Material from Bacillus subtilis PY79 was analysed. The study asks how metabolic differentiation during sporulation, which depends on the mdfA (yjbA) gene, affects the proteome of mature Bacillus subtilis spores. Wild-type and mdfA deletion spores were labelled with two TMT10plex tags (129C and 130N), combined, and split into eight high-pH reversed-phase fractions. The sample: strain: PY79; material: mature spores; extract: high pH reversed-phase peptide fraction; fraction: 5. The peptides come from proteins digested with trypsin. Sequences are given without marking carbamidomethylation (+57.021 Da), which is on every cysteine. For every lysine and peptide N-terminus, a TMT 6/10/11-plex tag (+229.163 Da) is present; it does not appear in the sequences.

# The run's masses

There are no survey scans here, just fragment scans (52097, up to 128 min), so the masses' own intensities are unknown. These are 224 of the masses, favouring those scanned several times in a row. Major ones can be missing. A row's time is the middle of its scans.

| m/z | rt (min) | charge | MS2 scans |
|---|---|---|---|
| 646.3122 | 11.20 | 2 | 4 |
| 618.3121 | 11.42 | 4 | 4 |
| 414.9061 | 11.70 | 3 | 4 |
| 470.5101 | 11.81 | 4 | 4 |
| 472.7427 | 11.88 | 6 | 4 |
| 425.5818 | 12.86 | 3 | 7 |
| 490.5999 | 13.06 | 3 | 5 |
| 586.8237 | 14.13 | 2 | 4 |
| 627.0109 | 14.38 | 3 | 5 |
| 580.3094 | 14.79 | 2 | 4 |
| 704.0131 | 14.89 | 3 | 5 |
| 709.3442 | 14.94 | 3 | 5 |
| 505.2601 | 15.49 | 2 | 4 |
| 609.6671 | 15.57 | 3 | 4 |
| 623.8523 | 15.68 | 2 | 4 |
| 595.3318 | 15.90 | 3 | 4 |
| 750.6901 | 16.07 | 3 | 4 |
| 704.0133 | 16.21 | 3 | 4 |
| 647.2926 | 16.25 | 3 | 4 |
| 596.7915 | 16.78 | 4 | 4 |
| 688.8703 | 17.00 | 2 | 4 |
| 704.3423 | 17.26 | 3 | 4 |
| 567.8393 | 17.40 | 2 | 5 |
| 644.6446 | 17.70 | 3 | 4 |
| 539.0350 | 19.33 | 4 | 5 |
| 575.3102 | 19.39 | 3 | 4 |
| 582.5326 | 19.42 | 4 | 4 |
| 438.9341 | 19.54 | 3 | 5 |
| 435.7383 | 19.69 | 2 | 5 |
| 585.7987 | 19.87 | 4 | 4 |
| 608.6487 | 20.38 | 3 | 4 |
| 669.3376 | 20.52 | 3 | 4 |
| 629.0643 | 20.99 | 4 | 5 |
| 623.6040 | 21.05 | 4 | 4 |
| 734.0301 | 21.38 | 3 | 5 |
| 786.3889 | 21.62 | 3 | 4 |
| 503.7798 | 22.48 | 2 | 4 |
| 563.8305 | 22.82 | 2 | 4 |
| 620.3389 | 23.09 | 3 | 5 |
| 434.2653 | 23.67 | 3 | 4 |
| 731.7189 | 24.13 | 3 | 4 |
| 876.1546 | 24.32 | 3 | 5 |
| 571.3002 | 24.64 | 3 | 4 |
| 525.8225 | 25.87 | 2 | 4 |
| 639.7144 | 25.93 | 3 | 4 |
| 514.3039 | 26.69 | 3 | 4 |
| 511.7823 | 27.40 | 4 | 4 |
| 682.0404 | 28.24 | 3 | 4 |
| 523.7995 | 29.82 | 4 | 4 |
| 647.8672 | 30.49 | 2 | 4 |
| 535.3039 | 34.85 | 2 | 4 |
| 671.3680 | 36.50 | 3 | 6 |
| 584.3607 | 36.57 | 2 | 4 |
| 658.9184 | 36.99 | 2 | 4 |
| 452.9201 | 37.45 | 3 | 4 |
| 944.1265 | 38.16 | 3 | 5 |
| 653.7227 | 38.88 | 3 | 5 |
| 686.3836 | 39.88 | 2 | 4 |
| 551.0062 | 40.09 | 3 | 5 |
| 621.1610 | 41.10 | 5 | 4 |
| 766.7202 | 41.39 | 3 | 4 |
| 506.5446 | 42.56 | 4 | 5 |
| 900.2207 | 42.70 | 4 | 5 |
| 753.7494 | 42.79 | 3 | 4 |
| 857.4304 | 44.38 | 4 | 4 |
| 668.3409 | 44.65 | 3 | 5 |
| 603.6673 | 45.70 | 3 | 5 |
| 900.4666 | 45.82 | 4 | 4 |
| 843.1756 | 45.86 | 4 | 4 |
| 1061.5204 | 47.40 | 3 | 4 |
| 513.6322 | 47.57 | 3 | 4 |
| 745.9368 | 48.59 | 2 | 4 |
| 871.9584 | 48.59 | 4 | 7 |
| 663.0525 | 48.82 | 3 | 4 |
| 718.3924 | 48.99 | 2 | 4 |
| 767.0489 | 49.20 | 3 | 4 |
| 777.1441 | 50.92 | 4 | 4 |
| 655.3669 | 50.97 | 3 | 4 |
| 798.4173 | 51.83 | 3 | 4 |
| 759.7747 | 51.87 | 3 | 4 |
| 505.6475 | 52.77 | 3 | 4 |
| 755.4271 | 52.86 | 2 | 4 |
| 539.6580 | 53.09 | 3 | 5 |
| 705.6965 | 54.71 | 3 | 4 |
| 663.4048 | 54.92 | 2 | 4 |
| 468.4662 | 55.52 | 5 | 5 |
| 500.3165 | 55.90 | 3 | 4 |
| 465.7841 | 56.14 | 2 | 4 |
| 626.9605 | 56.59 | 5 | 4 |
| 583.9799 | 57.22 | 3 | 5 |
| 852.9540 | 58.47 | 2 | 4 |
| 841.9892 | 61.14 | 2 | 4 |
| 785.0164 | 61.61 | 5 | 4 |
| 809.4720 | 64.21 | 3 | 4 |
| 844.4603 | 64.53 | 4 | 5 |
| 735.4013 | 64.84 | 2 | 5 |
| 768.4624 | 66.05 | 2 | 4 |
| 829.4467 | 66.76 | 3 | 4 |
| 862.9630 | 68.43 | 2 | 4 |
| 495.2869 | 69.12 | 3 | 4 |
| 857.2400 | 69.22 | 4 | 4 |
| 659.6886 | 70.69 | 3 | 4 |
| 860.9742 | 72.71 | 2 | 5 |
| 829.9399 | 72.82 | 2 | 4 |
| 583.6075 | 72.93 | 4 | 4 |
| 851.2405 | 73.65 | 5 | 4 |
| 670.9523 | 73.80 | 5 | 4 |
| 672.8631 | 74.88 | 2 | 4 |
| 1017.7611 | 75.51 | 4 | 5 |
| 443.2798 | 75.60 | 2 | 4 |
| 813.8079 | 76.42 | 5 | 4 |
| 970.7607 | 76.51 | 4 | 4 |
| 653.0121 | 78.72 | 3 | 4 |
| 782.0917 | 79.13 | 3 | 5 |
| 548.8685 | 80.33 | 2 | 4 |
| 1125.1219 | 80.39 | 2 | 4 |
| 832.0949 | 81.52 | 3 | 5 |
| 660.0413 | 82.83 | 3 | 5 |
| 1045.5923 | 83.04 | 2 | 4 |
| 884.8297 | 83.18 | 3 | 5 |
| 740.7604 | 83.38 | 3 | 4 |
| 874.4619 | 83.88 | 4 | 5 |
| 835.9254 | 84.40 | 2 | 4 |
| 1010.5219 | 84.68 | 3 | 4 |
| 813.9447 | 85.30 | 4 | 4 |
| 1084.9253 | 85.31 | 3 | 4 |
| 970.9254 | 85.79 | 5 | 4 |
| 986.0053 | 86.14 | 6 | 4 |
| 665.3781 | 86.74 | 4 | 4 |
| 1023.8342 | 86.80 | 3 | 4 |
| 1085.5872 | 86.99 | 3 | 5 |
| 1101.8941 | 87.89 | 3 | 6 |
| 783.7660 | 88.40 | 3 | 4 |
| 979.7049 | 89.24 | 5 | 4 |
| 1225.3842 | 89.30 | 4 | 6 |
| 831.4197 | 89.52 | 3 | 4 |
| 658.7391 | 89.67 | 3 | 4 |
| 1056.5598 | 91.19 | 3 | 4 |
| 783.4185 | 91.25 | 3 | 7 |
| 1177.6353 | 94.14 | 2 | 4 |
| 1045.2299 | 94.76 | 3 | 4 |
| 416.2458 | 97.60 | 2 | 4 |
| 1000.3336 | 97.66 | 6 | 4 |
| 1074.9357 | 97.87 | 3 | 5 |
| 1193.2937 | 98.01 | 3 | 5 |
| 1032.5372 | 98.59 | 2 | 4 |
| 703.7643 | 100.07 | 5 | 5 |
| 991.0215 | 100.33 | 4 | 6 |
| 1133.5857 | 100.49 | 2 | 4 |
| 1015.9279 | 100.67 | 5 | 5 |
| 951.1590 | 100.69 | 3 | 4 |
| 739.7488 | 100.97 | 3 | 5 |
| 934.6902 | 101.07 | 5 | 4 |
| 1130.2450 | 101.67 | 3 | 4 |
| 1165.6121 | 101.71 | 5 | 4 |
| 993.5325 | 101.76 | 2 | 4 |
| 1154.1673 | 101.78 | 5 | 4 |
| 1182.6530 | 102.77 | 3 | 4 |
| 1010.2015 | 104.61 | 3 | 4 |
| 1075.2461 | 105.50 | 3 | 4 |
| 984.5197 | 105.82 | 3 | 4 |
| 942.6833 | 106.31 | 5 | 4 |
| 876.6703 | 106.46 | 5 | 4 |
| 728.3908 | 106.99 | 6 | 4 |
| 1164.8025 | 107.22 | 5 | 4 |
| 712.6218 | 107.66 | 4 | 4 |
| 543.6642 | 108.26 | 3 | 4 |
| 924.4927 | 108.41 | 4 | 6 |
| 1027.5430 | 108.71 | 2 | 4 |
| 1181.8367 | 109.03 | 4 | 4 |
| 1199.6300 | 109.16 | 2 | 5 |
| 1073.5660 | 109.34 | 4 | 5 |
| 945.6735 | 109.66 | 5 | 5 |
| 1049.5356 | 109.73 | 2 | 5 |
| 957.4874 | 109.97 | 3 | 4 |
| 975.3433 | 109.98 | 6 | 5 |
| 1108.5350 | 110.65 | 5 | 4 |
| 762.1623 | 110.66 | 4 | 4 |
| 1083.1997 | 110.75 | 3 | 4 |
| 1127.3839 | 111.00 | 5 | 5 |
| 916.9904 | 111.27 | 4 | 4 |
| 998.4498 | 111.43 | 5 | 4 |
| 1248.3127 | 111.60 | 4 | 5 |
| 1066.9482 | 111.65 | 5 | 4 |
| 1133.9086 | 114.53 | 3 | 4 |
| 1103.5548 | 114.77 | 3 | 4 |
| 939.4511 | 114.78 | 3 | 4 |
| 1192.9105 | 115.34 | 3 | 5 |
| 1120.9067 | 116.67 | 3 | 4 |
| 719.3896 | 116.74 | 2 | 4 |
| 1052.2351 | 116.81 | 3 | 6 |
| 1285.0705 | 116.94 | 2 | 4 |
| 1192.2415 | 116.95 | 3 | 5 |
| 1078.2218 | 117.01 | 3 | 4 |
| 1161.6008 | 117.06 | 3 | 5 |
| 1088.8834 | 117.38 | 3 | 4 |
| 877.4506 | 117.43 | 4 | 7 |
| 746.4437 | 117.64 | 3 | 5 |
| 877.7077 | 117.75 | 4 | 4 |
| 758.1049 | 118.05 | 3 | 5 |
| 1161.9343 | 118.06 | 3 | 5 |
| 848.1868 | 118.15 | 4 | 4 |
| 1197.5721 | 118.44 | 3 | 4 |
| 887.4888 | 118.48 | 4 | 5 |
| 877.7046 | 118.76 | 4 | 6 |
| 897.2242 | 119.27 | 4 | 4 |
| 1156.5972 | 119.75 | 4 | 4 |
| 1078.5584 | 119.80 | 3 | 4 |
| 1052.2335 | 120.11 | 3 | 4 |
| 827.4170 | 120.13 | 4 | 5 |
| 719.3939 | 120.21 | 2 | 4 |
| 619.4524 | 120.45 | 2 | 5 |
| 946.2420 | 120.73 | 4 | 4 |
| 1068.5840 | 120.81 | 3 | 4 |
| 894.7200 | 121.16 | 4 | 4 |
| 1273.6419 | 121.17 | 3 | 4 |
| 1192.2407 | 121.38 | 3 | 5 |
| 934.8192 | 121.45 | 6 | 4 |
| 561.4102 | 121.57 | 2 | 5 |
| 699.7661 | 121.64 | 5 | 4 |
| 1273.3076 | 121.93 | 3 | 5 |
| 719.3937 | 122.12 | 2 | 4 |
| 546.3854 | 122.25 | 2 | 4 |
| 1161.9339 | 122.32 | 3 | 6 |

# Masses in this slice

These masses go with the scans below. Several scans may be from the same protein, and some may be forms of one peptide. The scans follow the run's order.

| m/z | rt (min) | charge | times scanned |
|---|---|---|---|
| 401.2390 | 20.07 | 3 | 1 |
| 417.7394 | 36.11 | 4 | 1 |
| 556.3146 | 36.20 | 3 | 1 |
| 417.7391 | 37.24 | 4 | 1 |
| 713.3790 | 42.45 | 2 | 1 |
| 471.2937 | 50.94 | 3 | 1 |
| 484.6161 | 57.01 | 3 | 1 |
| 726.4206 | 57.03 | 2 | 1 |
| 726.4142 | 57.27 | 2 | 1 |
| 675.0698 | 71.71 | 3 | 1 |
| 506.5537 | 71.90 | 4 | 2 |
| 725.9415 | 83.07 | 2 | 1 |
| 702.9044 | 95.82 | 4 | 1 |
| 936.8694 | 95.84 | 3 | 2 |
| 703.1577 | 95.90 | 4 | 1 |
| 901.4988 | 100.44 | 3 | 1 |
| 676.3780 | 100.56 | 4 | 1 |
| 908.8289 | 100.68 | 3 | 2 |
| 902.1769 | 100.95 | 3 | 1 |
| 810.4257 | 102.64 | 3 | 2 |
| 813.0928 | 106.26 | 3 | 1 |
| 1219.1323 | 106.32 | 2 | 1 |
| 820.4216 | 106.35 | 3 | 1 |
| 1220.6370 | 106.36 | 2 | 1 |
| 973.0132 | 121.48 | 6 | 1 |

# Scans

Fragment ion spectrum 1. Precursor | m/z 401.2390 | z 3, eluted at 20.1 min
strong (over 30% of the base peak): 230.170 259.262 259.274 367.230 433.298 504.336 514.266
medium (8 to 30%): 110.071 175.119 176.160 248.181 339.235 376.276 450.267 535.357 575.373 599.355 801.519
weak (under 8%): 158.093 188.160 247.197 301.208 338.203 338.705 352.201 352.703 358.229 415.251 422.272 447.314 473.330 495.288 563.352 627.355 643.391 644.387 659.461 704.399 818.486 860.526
Ions assigned: y1 at 376.28, y2 at 433.30, y3 at 504.34, y4 at 575.37, b1 at 367.23, b2 at 514.27, b3 at 627.36, b2-CH4SO at 450.27, b3-CH4SO at 563.35, a1 at 339.24, a3 at 599.36, H immonium at 110.07, tag ion at 230.17
Best match: HM[+15.9949]LAAGK
How sure: highly likely
Protein: Dihydroanticapsin 7-dehydrogenase (bacC, P39640)

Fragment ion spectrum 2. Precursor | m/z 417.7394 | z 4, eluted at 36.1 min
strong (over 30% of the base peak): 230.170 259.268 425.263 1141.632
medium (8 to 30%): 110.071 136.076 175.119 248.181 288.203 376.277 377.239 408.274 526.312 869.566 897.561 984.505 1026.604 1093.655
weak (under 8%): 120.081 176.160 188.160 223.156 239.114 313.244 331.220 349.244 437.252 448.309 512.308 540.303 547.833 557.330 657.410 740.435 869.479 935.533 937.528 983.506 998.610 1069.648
Ions assigned: y1 at 175.12, y2 at 288.20, y3 at 425.26, y4 at 526.31, b1 at 377.24, b2 at 540.30, b3 at 897.56, b4 at 1026.60, b5 at 1141.63, a1 at 349.24, a2 at 512.31, a3 at 869.57, a4 at 998.61, internal-TH at 239.11, H immonium at 110.07, F immonium at 120.08, Y immonium at 136.08, tag ion at 230.17
Best match: FYKEDTHIR via the M+1 peak
How sure: almost certain
Protein: LexA repressor (lexA, P31080)

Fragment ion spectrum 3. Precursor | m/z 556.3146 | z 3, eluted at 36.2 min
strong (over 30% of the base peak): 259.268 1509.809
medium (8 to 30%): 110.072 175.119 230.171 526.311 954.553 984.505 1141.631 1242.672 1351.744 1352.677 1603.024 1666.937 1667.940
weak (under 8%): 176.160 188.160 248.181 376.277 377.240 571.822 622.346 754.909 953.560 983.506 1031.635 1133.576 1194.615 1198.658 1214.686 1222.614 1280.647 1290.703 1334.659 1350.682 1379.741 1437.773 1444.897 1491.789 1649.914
Ions assigned: y1 at 175.12, y4 at 526.31, y8 at 1290.70, b1 at 377.24, b5 at 1141.63, b6 at 1242.67, b7 at 1379.74, a6 at 1214.69, a7 at 1351.74, precursor at 1666.94, H immonium at 110.07, tag ion at 230.17
Best match: FYKEDTHIR
How sure: almost certain
Protein: LexA repressor (lexA, P31080)

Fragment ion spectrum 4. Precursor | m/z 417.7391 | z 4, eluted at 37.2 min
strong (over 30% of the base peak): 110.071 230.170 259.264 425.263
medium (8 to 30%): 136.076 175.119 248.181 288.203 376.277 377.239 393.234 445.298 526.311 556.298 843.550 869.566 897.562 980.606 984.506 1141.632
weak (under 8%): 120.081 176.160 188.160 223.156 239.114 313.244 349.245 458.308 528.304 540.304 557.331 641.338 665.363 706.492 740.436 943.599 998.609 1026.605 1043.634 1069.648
Ions assigned: y1 at 175.12, y2 at 288.20, y3 at 425.26, y4 at 526.31, y5 at 641.34, b1 at 377.24, b2 at 540.30, b3 at 897.56, b4 at 1026.61, b5 at 1141.63, a1 at 349.25, a3 at 869.57, a4 at 998.61, internal-TH at 239.11, H immonium at 110.07, F immonium at 120.08, Y immonium at 136.08, tag ion at 230.17
Best match: FYKEDTHIR via the M+1 peak
How sure: almost certain
Protein: LexA repressor (lexA, P31080)

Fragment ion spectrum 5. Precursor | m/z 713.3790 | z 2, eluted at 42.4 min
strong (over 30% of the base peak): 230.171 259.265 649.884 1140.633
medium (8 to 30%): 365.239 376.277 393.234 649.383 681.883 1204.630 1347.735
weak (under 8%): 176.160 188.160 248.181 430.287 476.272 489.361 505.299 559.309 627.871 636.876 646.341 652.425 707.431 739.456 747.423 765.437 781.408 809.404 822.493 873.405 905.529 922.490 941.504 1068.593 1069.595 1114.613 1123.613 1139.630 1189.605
Ions assigned: y1 at 376.28, y2 at 489.36, y3 at 652.43, y4 at 739.46, b1 at 393.23, y5-CH4SO at 822.49, b2-CH4SO at 476.27, b5-CH4SO at 873.41, a1 at 365.24, tag ion at 230.17
Best match: YM[+15.9949]M[+15.9949]SYLK
How sure: highly likely
Protein: UPF0154 protein YneF (yneF, P45708)

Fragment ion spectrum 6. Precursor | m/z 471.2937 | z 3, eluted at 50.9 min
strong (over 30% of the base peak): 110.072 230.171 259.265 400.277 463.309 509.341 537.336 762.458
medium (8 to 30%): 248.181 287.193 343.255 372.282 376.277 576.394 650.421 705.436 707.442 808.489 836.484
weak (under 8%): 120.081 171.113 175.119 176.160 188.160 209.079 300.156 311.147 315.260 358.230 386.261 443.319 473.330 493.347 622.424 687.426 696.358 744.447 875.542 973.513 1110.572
Ions assigned: y1 at 376.28, y2 at 463.31, y3 at 576.39, y4 at 705.44, y5 at 762.46, y6 at 875.54, b1 at 287.19, b2 at 400.28, b3 at 537.34, b4 at 650.42, b5 at 707.44, b6 at 836.48, y4-H2O at 687.43, y5-H2O at 744.45, a2 at 372.28, a3 at 509.34, a4 at 622.42, a6 at 808.49, internal-LG at 171.11, internal-LGE at 300.16, H immonium at 110.07, tag ion at 230.17
Best match: GLHLGELSK
How sure: almost certain
Protein: Rifampicin phosphotransferase (rph, O34309)

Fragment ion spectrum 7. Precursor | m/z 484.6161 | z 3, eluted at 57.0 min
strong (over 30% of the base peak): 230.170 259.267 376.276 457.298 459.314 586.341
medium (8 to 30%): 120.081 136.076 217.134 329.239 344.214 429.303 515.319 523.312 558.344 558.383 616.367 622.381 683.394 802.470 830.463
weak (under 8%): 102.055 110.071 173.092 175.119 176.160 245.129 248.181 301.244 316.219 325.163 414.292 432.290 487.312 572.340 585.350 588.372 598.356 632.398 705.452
Ions assigned: y1 at 376.28, y2 at 523.31, y3 at 622.38, b1 at 344.21, b2 at 457.30, b3 at 586.34, b4 at 683.39, b5 at 830.46, y2-CH4SO at 459.31, y3-CH4SO at 558.38, y4-CH4SO at 705.45, a1 at 316.22, a2 at 429.30, a3 at 558.34, a5 at 802.47, internal-PF-CO at 217.13, internal-PF at 245.13, E immonium at 102.06, F immonium at 120.08, tag ion at 230.17
Best match: NIEPFVM[+15.9949]K
How sure: almost certain
Protein: Uncharacterized protein YsxE (ysxE, P37964)

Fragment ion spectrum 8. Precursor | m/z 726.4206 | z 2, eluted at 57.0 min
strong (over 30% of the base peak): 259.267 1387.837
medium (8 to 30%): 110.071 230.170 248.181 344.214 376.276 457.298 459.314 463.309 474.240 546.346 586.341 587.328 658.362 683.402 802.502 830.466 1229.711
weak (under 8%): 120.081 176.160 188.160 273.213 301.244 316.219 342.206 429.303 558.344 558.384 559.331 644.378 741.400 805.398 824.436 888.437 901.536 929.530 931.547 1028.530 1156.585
The same neutral mass as scan 7, at another charge and at about the same time. The peaks in common include that scan's b1, b2, b3, b5 and y1.
Ions assigned: y1 at 376.28, b1 at 344.21, b2 at 457.30, b3 at 586.34, b5 at 830.47, b6 at 929.53, y2-CH4SO at 459.31, y3-CH4SO at 558.38, y5-CH4SO at 802.50, y6-CH4SO at 931.55, a1 at 316.22, a2 at 429.30, a3 at 558.34, a6 at 901.54, F immonium at 120.08, tag ion at 230.17
Best match: NIEPFVM[+15.9949]K
How sure: almost certain
Protein: Uncharacterized protein YsxE (ysxE, P37964)

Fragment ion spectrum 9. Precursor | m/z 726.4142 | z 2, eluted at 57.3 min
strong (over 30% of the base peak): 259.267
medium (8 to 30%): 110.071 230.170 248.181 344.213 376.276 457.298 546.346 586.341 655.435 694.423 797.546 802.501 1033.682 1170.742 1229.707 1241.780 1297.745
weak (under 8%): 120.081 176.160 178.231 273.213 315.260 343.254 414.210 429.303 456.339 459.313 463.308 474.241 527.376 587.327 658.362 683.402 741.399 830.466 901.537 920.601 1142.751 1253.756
The same neutral mass as scan 7, in a different charge state and at about the same time. Shared peaks include scan 7's b1, b2, b3, b5 and y1.
Ions assigned: y1 at 376.28, b1 at 344.21, b2 at 457.30, b3 at 586.34, b5 at 830.47, y2-CH4SO at 459.31, y5-CH4SO at 802.50, a2 at 429.30, precursor-CH4SO(2+) at 694.42, F immonium at 120.08, tag ion at 230.17
Best match: NIEPFVM[+15.9949]K
How sure: highly likely
Protein: Uncharacterized protein YsxE (ysxE, P37964)

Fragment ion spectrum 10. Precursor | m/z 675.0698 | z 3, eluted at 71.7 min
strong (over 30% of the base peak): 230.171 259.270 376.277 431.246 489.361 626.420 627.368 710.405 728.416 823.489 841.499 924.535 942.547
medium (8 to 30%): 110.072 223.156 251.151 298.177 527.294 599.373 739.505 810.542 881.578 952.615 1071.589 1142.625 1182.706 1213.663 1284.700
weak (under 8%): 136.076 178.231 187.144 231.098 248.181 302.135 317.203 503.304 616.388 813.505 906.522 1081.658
Ions assigned: y1 at 376.28, y2 at 489.36, y3 at 626.42, y4 at 739.51, y5 at 810.54, y6 at 881.58, y7 at 952.62, y8 at 1081.66, y9 at 1182.71, b1 at 317.20, b2 at 431.25, b4 at 627.37, b5 at 728.42, b6 at 841.50, b7 at 942.55, b8 at 1071.59, b9 at 1142.63, b10 at 1213.66, b11 at 1284.70, b5-H2O at 710.41, b6-H2O at 823.49, b7-H2O at 924.54, a4 at 599.37, a6 at 813.51, internal-LH-CO at 223.16, internal-TE at 231.10, internal-LH at 251.15, internal-PVT at 298.18, internal-TEA at 302.14, H immonium at 110.07, tag ion at 230.17
Best match: SNPVTITEAAALHIK
How sure: almost certain
Protein: Uncharacterized protein SufA (sufA, O32113)

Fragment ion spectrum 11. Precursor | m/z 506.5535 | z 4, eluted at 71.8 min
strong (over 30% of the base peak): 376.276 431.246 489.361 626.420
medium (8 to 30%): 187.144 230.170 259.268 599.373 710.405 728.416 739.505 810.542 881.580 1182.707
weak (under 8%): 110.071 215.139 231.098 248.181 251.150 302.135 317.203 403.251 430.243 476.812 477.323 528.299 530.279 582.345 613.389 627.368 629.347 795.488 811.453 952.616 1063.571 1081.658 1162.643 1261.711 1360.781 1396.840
Same neutral mass as scan 10, in a different charge state and at about the same time. The peaks in common include scan 10's y2, y3, y4, y5, y6, y7, y8 and y9.
Ions assigned: y1 at 376.28, y2 at 489.36, y3 at 626.42, y4 at 739.51, y5 at 810.54, y6 at 881.58, y7 at 952.62, y7(2+) at 476.81, y8 at 1081.66, y9 at 1182.71, y11 at 1396.84, b1 at 317.20, b2 at 431.25, b3 at 528.30, b4 at 627.37, b5 at 728.42, b5-H2O at 710.41, a2 at 403.25, a4 at 599.37, internal-TI-CO at 187.14, internal-TI at 215.14, internal-TE at 231.10, internal-LH at 251.15, internal-TEA at 302.14, H immonium at 110.07, tag ion at 230.17
Best match: SNPVTITEAAALHIK
How sure: almost certain
Protein: Uncharacterized protein SufA (sufA, O32113)

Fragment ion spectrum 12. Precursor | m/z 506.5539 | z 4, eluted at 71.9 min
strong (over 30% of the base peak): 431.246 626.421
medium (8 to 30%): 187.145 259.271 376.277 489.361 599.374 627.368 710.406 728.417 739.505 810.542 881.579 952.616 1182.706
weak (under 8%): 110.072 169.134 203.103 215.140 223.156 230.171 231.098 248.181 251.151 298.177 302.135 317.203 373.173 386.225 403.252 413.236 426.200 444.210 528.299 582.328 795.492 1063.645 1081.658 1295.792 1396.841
The same neutral mass as scan 10, at another charge and at about the same time. Recurring here: that scan's y2, y3, y4, y5, y6, y7, y8 and y9.
Ions assigned: y1 at 376.28, y2 at 489.36, y3 at 626.42, y4 at 739.51, y5 at 810.54, y6 at 881.58, y7 at 952.62, y8 at 1081.66, y9 at 1182.71, y10 at 1295.79, y11 at 1396.84, b1 at 317.20, b2 at 431.25, b3 at 528.30, b4 at 627.37, b5 at 728.42, y8-H2O at 1063.65, b2-H2O at 413.24, b5-H2O at 710.41, a2 at 403.25, a4 at 599.37, internal-TI-CO at 187.15, internal-TE-CO at 203.10, internal-TI at 215.14, internal-LH-CO at 223.16, internal-TE at 231.10, internal-LH at 251.15, internal-PVT at 298.18, internal-TEA at 302.14, internal-TEAA at 373.17, H immonium at 110.07, tag ion at 230.17
Best match: SNPVTITEAAALHIK
How sure: almost certain
Protein: Uncharacterized protein SufA (sufA, O32113)

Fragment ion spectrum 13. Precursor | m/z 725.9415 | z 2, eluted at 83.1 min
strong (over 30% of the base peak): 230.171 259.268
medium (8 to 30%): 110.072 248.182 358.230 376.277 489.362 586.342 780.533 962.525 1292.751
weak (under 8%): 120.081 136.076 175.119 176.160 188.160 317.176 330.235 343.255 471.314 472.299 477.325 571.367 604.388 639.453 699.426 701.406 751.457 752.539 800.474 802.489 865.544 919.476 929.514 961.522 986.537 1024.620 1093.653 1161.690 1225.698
Ions assigned: y1 at 376.28, y2 at 489.36, y3 at 604.39, y4 at 751.46, b1 at 358.23, b2 at 471.31, b3 at 586.34, b4 at 699.43, b6 at 961.52, a1 at 330.24, F immonium at 120.08, tag ion at 230.17, b6 M+1 at 962.53
Best match: QIDIFDIK via the M+1 peak
How sure: almost certain
Protein: Immunity protein YqcF (yqcF, P45941)

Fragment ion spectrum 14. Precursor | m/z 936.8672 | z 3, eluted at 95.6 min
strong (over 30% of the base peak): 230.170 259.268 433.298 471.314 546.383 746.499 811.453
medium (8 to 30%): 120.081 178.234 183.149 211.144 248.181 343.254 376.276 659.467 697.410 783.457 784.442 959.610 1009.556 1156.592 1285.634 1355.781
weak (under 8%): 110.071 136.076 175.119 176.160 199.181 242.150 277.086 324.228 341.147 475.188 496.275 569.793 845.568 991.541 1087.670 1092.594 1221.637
Ions assigned: y1 at 376.28, y2 at 433.30, y3 at 546.38, y4 at 659.47, y5 at 746.50, y6 at 845.57, y7 at 959.61, y8 at 1087.67, b1 at 343.25, b2 at 471.31, b4 at 697.41, b5 at 811.45, b7 at 1009.56, b8 at 1156.59, b9 at 1285.63, b7-H2O at 991.54, b8-CH4SO at 1092.59, b9-CH4SO at 1221.64, a5 at 783.46, internal-PI-CO at 183.15, internal-PI at 211.14, internal-LQ at 242.15, internal-M[+15.9949]E at 277.09, internal-PII at 324.23, internal-PEN at 341.15, internal-PTM[+15.9949]E at 475.19, tag ion at 230.17
Best match: LQPENPTM[+15.9949]EPIILQNVSILGK
How sure: almost certain
Protein: LexA repressor (lexA, P31080)

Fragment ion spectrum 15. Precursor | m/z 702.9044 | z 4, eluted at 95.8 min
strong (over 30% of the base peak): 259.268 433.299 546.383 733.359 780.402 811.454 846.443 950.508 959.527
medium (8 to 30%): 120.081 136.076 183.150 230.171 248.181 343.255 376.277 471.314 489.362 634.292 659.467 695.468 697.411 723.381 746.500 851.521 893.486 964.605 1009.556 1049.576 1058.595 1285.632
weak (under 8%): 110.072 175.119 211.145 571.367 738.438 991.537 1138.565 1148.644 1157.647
The same neutral mass as scan 14, at another charge and at about the same time. Shared peaks include that scan's b5, b7, b9, y1, y2, y3, y4 and y5.
Ions assigned: y1 at 376.28, y2 at 433.30, y3 at 546.38, y4 at 659.47, y5 at 746.50, b1 at 343.26, b2 at 471.31, b4 at 697.41, b5 at 811.45, b7 at 1009.56, b9 at 1285.63, b7-H2O at 991.54, tag ion at 230.17
Best match: LQPENPTM[+15.9949]EPIILQNVSILGK
How sure: almost certain
Protein: LexA repressor (lexA, P31080)
Probable co-eluting peptide: SDSDVLLVVGIGGSYLGAR (3+), giving y1 at 175.12, b4 at 634.29, y7 at 723.38, b5 at 733.36, y8 at 780.40, b6 at 846.44, y9 at 893.49, y10 at 950.51, b7 at 959.53, y11 at 1049.58, b8 at 1058.60, y12 at 1148.64

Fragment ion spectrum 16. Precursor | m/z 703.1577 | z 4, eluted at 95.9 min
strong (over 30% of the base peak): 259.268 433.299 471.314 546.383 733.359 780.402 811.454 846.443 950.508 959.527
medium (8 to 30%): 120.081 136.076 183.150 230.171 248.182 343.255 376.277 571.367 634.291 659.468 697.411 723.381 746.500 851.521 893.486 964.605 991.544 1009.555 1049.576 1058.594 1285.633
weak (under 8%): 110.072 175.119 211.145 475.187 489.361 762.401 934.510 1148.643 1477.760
Ions assigned: y1 at 376.28, y2 at 433.30, y3 at 546.38, y4 at 659.47, y5 at 746.50, b1 at 343.26, b2 at 471.31, b4 at 697.41, b5 at 811.45, b7 at 1009.56, b9 at 1285.63, b7-H2O at 991.54, b11-H2O at 1477.76, internal-PTM[+15.9949]E at 475.19, tag ion at 230.17
Best match: LQPENPTM[+15.9949]EPIILQNVSILGK via the M+1 peak
How sure: highly likely
Protein: LexA repressor (lexA, P31080)

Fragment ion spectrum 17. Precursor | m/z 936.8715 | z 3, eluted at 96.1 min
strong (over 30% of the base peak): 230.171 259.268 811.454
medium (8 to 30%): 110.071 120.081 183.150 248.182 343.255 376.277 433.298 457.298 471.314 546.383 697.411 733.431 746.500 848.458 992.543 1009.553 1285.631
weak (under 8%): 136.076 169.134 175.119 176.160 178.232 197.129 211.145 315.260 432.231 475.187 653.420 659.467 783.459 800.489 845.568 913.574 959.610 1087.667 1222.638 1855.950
Same neutral mass as scan 15, at another charge and at about the same time. The peaks in common include scan 15's b5, b7, b9, y1, y2, y3, y4 and y5.
Ions assigned: y1 at 376.28, y2 at 433.30, y3 at 546.38, y4 at 659.47, y5 at 746.50, y6 at 845.57, y7 at 959.61, y8 at 1087.67, b1 at 343.26, b2 at 471.31, b4 at 697.41, b5 at 811.45, b7 at 1009.55, b9 at 1285.63, a1 at 315.26, a5 at 783.46, internal-PI-CO at 183.15, internal-PI at 211.15, internal-PTM[+15.9949]E at 475.19, tag ion at 230.17
Best match: LQPENPTM[+15.9949]EPIILQNVSILGK
How sure: almost certain
Protein: LexA repressor (lexA, P31080)

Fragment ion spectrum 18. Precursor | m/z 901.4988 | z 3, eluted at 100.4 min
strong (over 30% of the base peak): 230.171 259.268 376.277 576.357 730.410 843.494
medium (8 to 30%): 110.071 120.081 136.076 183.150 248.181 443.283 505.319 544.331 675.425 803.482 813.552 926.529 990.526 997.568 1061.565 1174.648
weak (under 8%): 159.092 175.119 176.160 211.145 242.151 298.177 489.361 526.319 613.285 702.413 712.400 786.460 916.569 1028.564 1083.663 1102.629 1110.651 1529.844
Ions assigned: y1 at 376.28, y2 at 505.32, y3 at 576.36, y4 at 675.43, y5 at 803.48, y6 at 916.57, y8 at 1102.63, b2 at 443.28, b3 at 544.33, b4 at 730.41, b5 at 843.49, b6 at 990.53, b7 at 1061.57, b8 at 1174.65, y5-NH3 at 786.46, b3-H2O at 526.32, b4-H2O at 712.40, b6-CH4SO at 926.53, b7-CH4SO at 997.57, b8-CH4SO at 1110.65, a4 at 702.41, internal-LP-CO at 183.15, internal-LP at 211.15, internal-LQ at 242.15, internal-PIS at 298.18, internal-PISEGE at 613.29, W immonium at 159.09, tag ion at 230.17
Best match: NVTWLM[+15.9949]ALPISEGELQVAEK
How sure: almost certain
Protein: Immunity protein YqcF (yqcF, P45941)

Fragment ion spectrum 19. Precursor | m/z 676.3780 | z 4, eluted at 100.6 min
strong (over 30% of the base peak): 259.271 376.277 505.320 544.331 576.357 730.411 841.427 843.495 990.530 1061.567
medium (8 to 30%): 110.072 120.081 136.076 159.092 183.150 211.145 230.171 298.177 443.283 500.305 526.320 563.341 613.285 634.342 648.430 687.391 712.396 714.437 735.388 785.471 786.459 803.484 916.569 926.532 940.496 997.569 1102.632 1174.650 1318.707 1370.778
The same neutral mass as scan 18, in a different charge state and at about the same time. Shared peaks include that scan's b7, b8, y1, y2, y3, y5, y6 and y8.
Ions assigned: y1 at 376.28, y2 at 505.32, y3 at 576.36, y5 at 803.48, y6 at 916.57, y8 at 1102.63, y10 at 1318.71, b2 at 443.28, b3 at 544.33, b4 at 730.41, b5 at 843.50, b6 at 990.53, b7 at 1061.57, b8 at 1174.65, y5-H2O at 785.47, y5-NH3 at 786.46, b3-H2O at 526.32, b4-H2O at 712.40, b6-CH4SO at 926.53, b7-CH4SO at 997.57, internal-LP-CO at 183.15, internal-LP at 211.15, internal-PIS at 298.18, internal-PISEGE at 613.29, W immonium at 159.09, tag ion at 230.17
Best match: NVTWLM[+15.9949]ALPISEGELQVAEK
How sure: almost certain
Protein: Immunity protein YqcF (yqcF, P45941)

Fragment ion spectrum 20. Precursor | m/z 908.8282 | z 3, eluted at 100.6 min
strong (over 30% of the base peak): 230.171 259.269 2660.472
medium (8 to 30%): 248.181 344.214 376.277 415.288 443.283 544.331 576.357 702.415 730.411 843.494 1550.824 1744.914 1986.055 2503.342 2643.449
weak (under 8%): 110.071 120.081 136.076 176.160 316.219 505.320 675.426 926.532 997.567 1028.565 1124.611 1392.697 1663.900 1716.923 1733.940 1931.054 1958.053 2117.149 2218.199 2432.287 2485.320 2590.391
Relative to scan 19, the neutral mass is about 21.98 Da heavier. The peaks in common include scan 19's b2, b3, b4, b5, y1, y2 and y3. Shifted by that mass: scan 19's y8 to 1124.61.
Ions assigned: y1 at 376.28, y2 at 505.32, y3 at 576.36, y4 at 675.43, y8 at 1124.61, y12 at 1550.82, y13 at 1663.90, b1 at 344.21, b2 at 443.28, b3 at 544.33, b4 at 730.41, b5 at 843.49, y17-CH4SO at 2117.15, y18-CH4SO at 2218.20, b6-CH4SO at 926.53, b7-CH4SO at 997.57, b14-CH4SO at 1744.91, b16-CH4SO at 1986.06, a1 at 316.22, a2 at 415.29, a4 at 702.42, tag ion at 230.17
Best match: NVTWLM[+15.9949]ALPISEGELQVAEK plus a sodium ion in place of a proton (+21.982 Da), site not determined
How sure: highly likely
Protein: Immunity protein YqcF (yqcF, P45941)

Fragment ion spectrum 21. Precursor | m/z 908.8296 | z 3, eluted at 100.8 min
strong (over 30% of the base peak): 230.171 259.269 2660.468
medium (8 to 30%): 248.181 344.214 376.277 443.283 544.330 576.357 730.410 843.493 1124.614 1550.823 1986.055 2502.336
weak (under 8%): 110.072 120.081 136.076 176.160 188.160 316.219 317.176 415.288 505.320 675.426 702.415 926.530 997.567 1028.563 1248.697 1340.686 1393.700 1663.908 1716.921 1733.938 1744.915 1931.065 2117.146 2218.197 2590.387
The same precursor as scan 20 and at about the same time. Recurring here: scan 20's b5, y1, y2, y3, y4, y8, y12 and y13.
Ions assigned: y1 at 376.28, y2 at 505.32, y3 at 576.36, y4 at 675.43, y8 at 1124.61, y10 at 1340.69, y12 at 1550.82, y13 at 1663.91, b1 at 344.21, b2 at 443.28, b3 at 544.33, b4 at 730.41, b5 at 843.49, y16-CH4SO at 1931.07, y17-CH4SO at 2117.15, y18-CH4SO at 2218.20, b6-CH4SO at 926.53, b7-CH4SO at 997.57, b14-CH4SO at 1744.92, b16-CH4SO at 1986.06, a1 at 316.22, a2 at 415.29, a4 at 702.42, tag ion at 230.17
Best match: NVTWLM[+15.9949]ALPISEGELQVAEK plus a sodium ion in place of a proton (+21.982 Da), site not determined
How sure: highly likely
Protein: Immunity protein YqcF (yqcF, P45941)

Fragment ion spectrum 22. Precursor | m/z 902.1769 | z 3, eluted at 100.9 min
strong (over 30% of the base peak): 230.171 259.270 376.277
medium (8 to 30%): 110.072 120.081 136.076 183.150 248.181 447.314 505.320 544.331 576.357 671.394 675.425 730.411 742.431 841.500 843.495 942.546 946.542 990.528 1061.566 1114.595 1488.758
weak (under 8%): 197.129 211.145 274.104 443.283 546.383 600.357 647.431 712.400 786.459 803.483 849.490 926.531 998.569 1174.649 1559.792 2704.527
Ions assigned: y1 at 376.28, y2 at 505.32, y3 at 576.36, y4 at 675.43, y5 at 803.48, b2 at 443.28, b3 at 544.33, b4 at 730.41, b5 at 843.50, b6 at 990.53, b7 at 1061.57, b8 at 1174.65, y5-NH3 at 786.46, b4-H2O at 712.40, b6-CH4SO at 926.53, internal-SEG at 274.10, tag ion at 230.17
Best match: NVTWLM[+15.9949]ALPISEGELQVAEK via the M+2 peak
How sure: highly likely
Protein: Immunity protein YqcF (yqcF, P45941)

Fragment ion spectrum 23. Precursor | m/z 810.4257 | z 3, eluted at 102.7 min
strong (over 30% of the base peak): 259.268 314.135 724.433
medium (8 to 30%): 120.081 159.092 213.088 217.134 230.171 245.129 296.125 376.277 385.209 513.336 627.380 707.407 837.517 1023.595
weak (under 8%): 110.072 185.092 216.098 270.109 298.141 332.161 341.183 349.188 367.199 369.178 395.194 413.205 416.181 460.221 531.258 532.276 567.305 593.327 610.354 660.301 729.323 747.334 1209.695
Ions assigned: no ion series assigned
Best match: unknown

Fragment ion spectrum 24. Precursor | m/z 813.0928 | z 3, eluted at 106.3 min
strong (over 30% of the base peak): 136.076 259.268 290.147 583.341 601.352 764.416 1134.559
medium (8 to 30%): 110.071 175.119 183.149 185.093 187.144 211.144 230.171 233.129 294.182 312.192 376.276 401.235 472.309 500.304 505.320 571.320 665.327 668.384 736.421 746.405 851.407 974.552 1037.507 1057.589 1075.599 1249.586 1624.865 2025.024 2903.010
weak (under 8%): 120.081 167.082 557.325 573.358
Ions assigned: y1 at 175.12, y2 at 290.15, y5 at 665.33, y6 at 851.41, y8 at 1037.51, y9 at 1134.56, y10 at 1249.59, b2 at 401.24, b3 at 500.30, b4 at 601.35, b5 at 764.42, b7 at 974.55, b8 at 1075.60, b4-H2O at 583.34, b5-H2O at 746.41, b8-H2O at 1057.59, a3 at 472.31, a4 at 573.36, a5 at 736.42, internal-PS-H2O at 167.08, internal-PI-CO at 183.15, internal-PS at 185.09, internal-PI at 211.14, internal-PIT-H2O at 294.18, internal-PIT at 312.19, F immonium at 120.08, Y immonium at 136.08, tag ion at 230.17
Best match: GNVTYPITIDPSVWIFDDR
How sure: almost certain
Protein: Uncharacterized protein YlaL (ylaL, O07636)

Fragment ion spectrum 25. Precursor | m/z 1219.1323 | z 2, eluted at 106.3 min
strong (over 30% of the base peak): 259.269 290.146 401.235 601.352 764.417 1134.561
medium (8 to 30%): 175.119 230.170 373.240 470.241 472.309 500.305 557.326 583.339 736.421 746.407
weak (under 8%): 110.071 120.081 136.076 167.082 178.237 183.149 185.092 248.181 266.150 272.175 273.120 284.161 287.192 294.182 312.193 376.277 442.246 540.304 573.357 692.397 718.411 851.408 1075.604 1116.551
Same neutral mass as scan 24, in a different charge state and at about the same time. Shared peaks include scan 24's b3, b4, b5, b8, y1, y2, y6 and y9.
Ions assigned: y1 at 175.12, y2 at 290.15, y6 at 851.41, y9 at 1134.56, b1 at 287.19, b2 at 401.24, b3 at 500.31, b4 at 601.35, b5 at 764.42, b8 at 1075.60, y2-NH3 at 273.12, y9-H2O at 1116.55, b4-H2O at 583.34, b5-H2O at 746.41, a2 at 373.24, a3 at 472.31, a4 at 573.36, a5 at 736.42, internal-PS-H2O at 167.08, internal-PS at 185.09, internal-PSV-H2O at 266.15, internal-PSV at 284.16, internal-PIT-H2O at 294.18, internal-PIT at 312.19, internal-PSVW at 470.24, internal-PITID at 540.30, F immonium at 120.08, Y immonium at 136.08, tag ion at 230.17
Best match: GNVTYPITIDPSVWIFDDR
How sure: almost certain
Protein: Uncharacterized protein YlaL (ylaL, O07636)

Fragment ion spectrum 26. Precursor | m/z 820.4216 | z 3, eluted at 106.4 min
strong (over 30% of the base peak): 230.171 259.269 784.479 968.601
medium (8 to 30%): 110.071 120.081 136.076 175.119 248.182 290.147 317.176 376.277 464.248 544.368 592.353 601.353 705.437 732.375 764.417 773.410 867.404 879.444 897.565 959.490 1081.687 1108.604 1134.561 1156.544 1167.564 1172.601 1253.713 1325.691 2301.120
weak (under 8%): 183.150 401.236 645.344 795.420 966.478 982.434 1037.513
Ions assigned: y1 at 175.12, y2 at 290.15, y8 at 1037.51, y9 at 1134.56, b2 at 401.24, b4 at 601.35, b5 at 764.42, b10 at 1325.69, F immonium at 120.08, Y immonium at 136.08, tag ion at 230.17
Best match: GNVTYPITIDPSVWIFDDR + a sodium ion in place of a proton (+21.982 Da) (site open)
How sure: about even
Protein: Uncharacterized protein YlaL (ylaL, O07636), if the peptide is right

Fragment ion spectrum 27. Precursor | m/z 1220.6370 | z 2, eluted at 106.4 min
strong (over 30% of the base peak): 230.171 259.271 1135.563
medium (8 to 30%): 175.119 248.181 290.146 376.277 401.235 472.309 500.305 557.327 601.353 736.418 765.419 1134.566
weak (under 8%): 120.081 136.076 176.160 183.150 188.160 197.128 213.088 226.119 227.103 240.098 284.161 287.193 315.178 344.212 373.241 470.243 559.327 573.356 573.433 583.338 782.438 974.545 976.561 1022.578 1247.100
Ions assigned: y1 at 175.12, y2 at 290.15, y9 at 1134.57, b1 at 287.19, b2 at 401.24, b3 at 500.31, b4 at 601.35, b7 at 974.55, b4-H2O at 583.34, a2 at 373.24, a3 at 472.31, a4 at 573.36, internal-PSV at 284.16, internal-PSVW at 470.24, F immonium at 120.08, Y immonium at 136.08, tag ion at 230.17, y9 M+1 at 1135.56
Best match: GNVTYPITIDPSVWIFDDR via the M+3 peak
How sure: highly likely
Protein: Uncharacterized protein YlaL (ylaL, O07636)

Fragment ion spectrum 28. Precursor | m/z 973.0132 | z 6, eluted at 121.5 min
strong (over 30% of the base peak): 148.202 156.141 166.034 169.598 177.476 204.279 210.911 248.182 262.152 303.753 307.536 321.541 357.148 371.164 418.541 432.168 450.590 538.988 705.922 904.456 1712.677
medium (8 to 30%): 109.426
Ions assigned: no ion series assigned
Best match: unassigned

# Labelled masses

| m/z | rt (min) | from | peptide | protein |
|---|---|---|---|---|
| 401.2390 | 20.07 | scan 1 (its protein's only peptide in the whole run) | HM[+15.9949]LAAGK | bacC (rests on one peptide) |
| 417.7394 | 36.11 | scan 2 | FYKEDTHIR via the M+1 peak | lexA |
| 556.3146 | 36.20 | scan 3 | FYKEDTHIR | lexA |
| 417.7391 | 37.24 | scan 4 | FYKEDTHIR via the M+1 peak | lexA |
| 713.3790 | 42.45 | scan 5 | YM[+15.9949]M[+15.9949]SYLK | yneF |
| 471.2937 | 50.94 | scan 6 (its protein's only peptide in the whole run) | GLHLGELSK | rph (rests on one peptide) |
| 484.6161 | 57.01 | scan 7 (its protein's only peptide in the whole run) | NIEPFVM[+15.9949]K | ysxE (rests on one peptide) |
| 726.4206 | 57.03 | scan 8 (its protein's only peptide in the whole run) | NIEPFVM[+15.9949]K | ysxE (rests on one peptide) |
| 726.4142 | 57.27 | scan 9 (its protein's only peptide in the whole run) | NIEPFVM[+15.9949]K | ysxE (rests on one peptide) |
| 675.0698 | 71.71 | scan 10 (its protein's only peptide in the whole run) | SNPVTITEAAALHIK | sufA (rests on one peptide) |
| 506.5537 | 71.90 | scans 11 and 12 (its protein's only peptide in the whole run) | SNPVTITEAAALHIK | sufA (rests on one peptide) |
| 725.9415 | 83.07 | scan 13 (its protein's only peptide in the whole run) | QIDIFDIK via the M+1 peak | yqcF (rests on one peptide) |
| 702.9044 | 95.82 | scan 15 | LQPENPTM[+15.9949]EPIILQNVSILGK | lexA |
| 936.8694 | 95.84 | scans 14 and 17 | LQPENPTM[+15.9949]EPIILQNVSILGK | lexA |
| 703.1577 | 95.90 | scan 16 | LQPENPTM[+15.9949]EPIILQNVSILGK via the M+1 peak | lexA |
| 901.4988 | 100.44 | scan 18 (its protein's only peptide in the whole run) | NVTWLM[+15.9949]ALPISEGELQVAEK | yqcF (rests on one peptide) |
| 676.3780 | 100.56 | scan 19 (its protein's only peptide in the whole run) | NVTWLM[+15.9949]ALPISEGELQVAEK | yqcF (rests on one peptide) |
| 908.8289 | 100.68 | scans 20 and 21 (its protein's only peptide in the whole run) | NVTWLM[+15.9949]ALPISEGELQVAEK and a sodium ion in place of a proton (+21.982 Da), position not fixed by the fragments | yqcF (rests on one peptide) |
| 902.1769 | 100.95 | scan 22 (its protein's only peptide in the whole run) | NVTWLM[+15.9949]ALPISEGELQVAEK via the M+2 peak | yqcF (rests on one peptide) |
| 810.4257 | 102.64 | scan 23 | not assigned | - |
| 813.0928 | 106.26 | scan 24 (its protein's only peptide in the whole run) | GNVTYPITIDPSVWIFDDR | ylaL (rests on one peptide) |
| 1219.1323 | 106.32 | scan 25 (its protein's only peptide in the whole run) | GNVTYPITIDPSVWIFDDR | ylaL (rests on one peptide) |
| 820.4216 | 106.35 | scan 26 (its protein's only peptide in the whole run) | GNVTYPITIDPSVWIFDDR, carrying a sodium ion in place of a proton (+21.982 Da) at an undetermined site (only a guess) | ylaL, if the peptide is right (rests on one peptide) |
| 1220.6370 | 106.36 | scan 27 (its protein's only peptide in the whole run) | GNVTYPITIDPSVWIFDDR via the M+3 peak | ylaL (rests on one peptide) |
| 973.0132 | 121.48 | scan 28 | not assigned | - |

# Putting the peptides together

- Scans 2, 3, 4, 14, 15, 16 and 17: 2 peptides of LexA repressor (lexA, P31080). These scans cover residues 167-196 of its 205 residues.
- Scans 13, 18, 19, 20, 21 and 22: 2 peptides of Immunity protein YqcF (yqcF, P45941). These scans cover residues 147-166 and 180-187 of its 192 residues.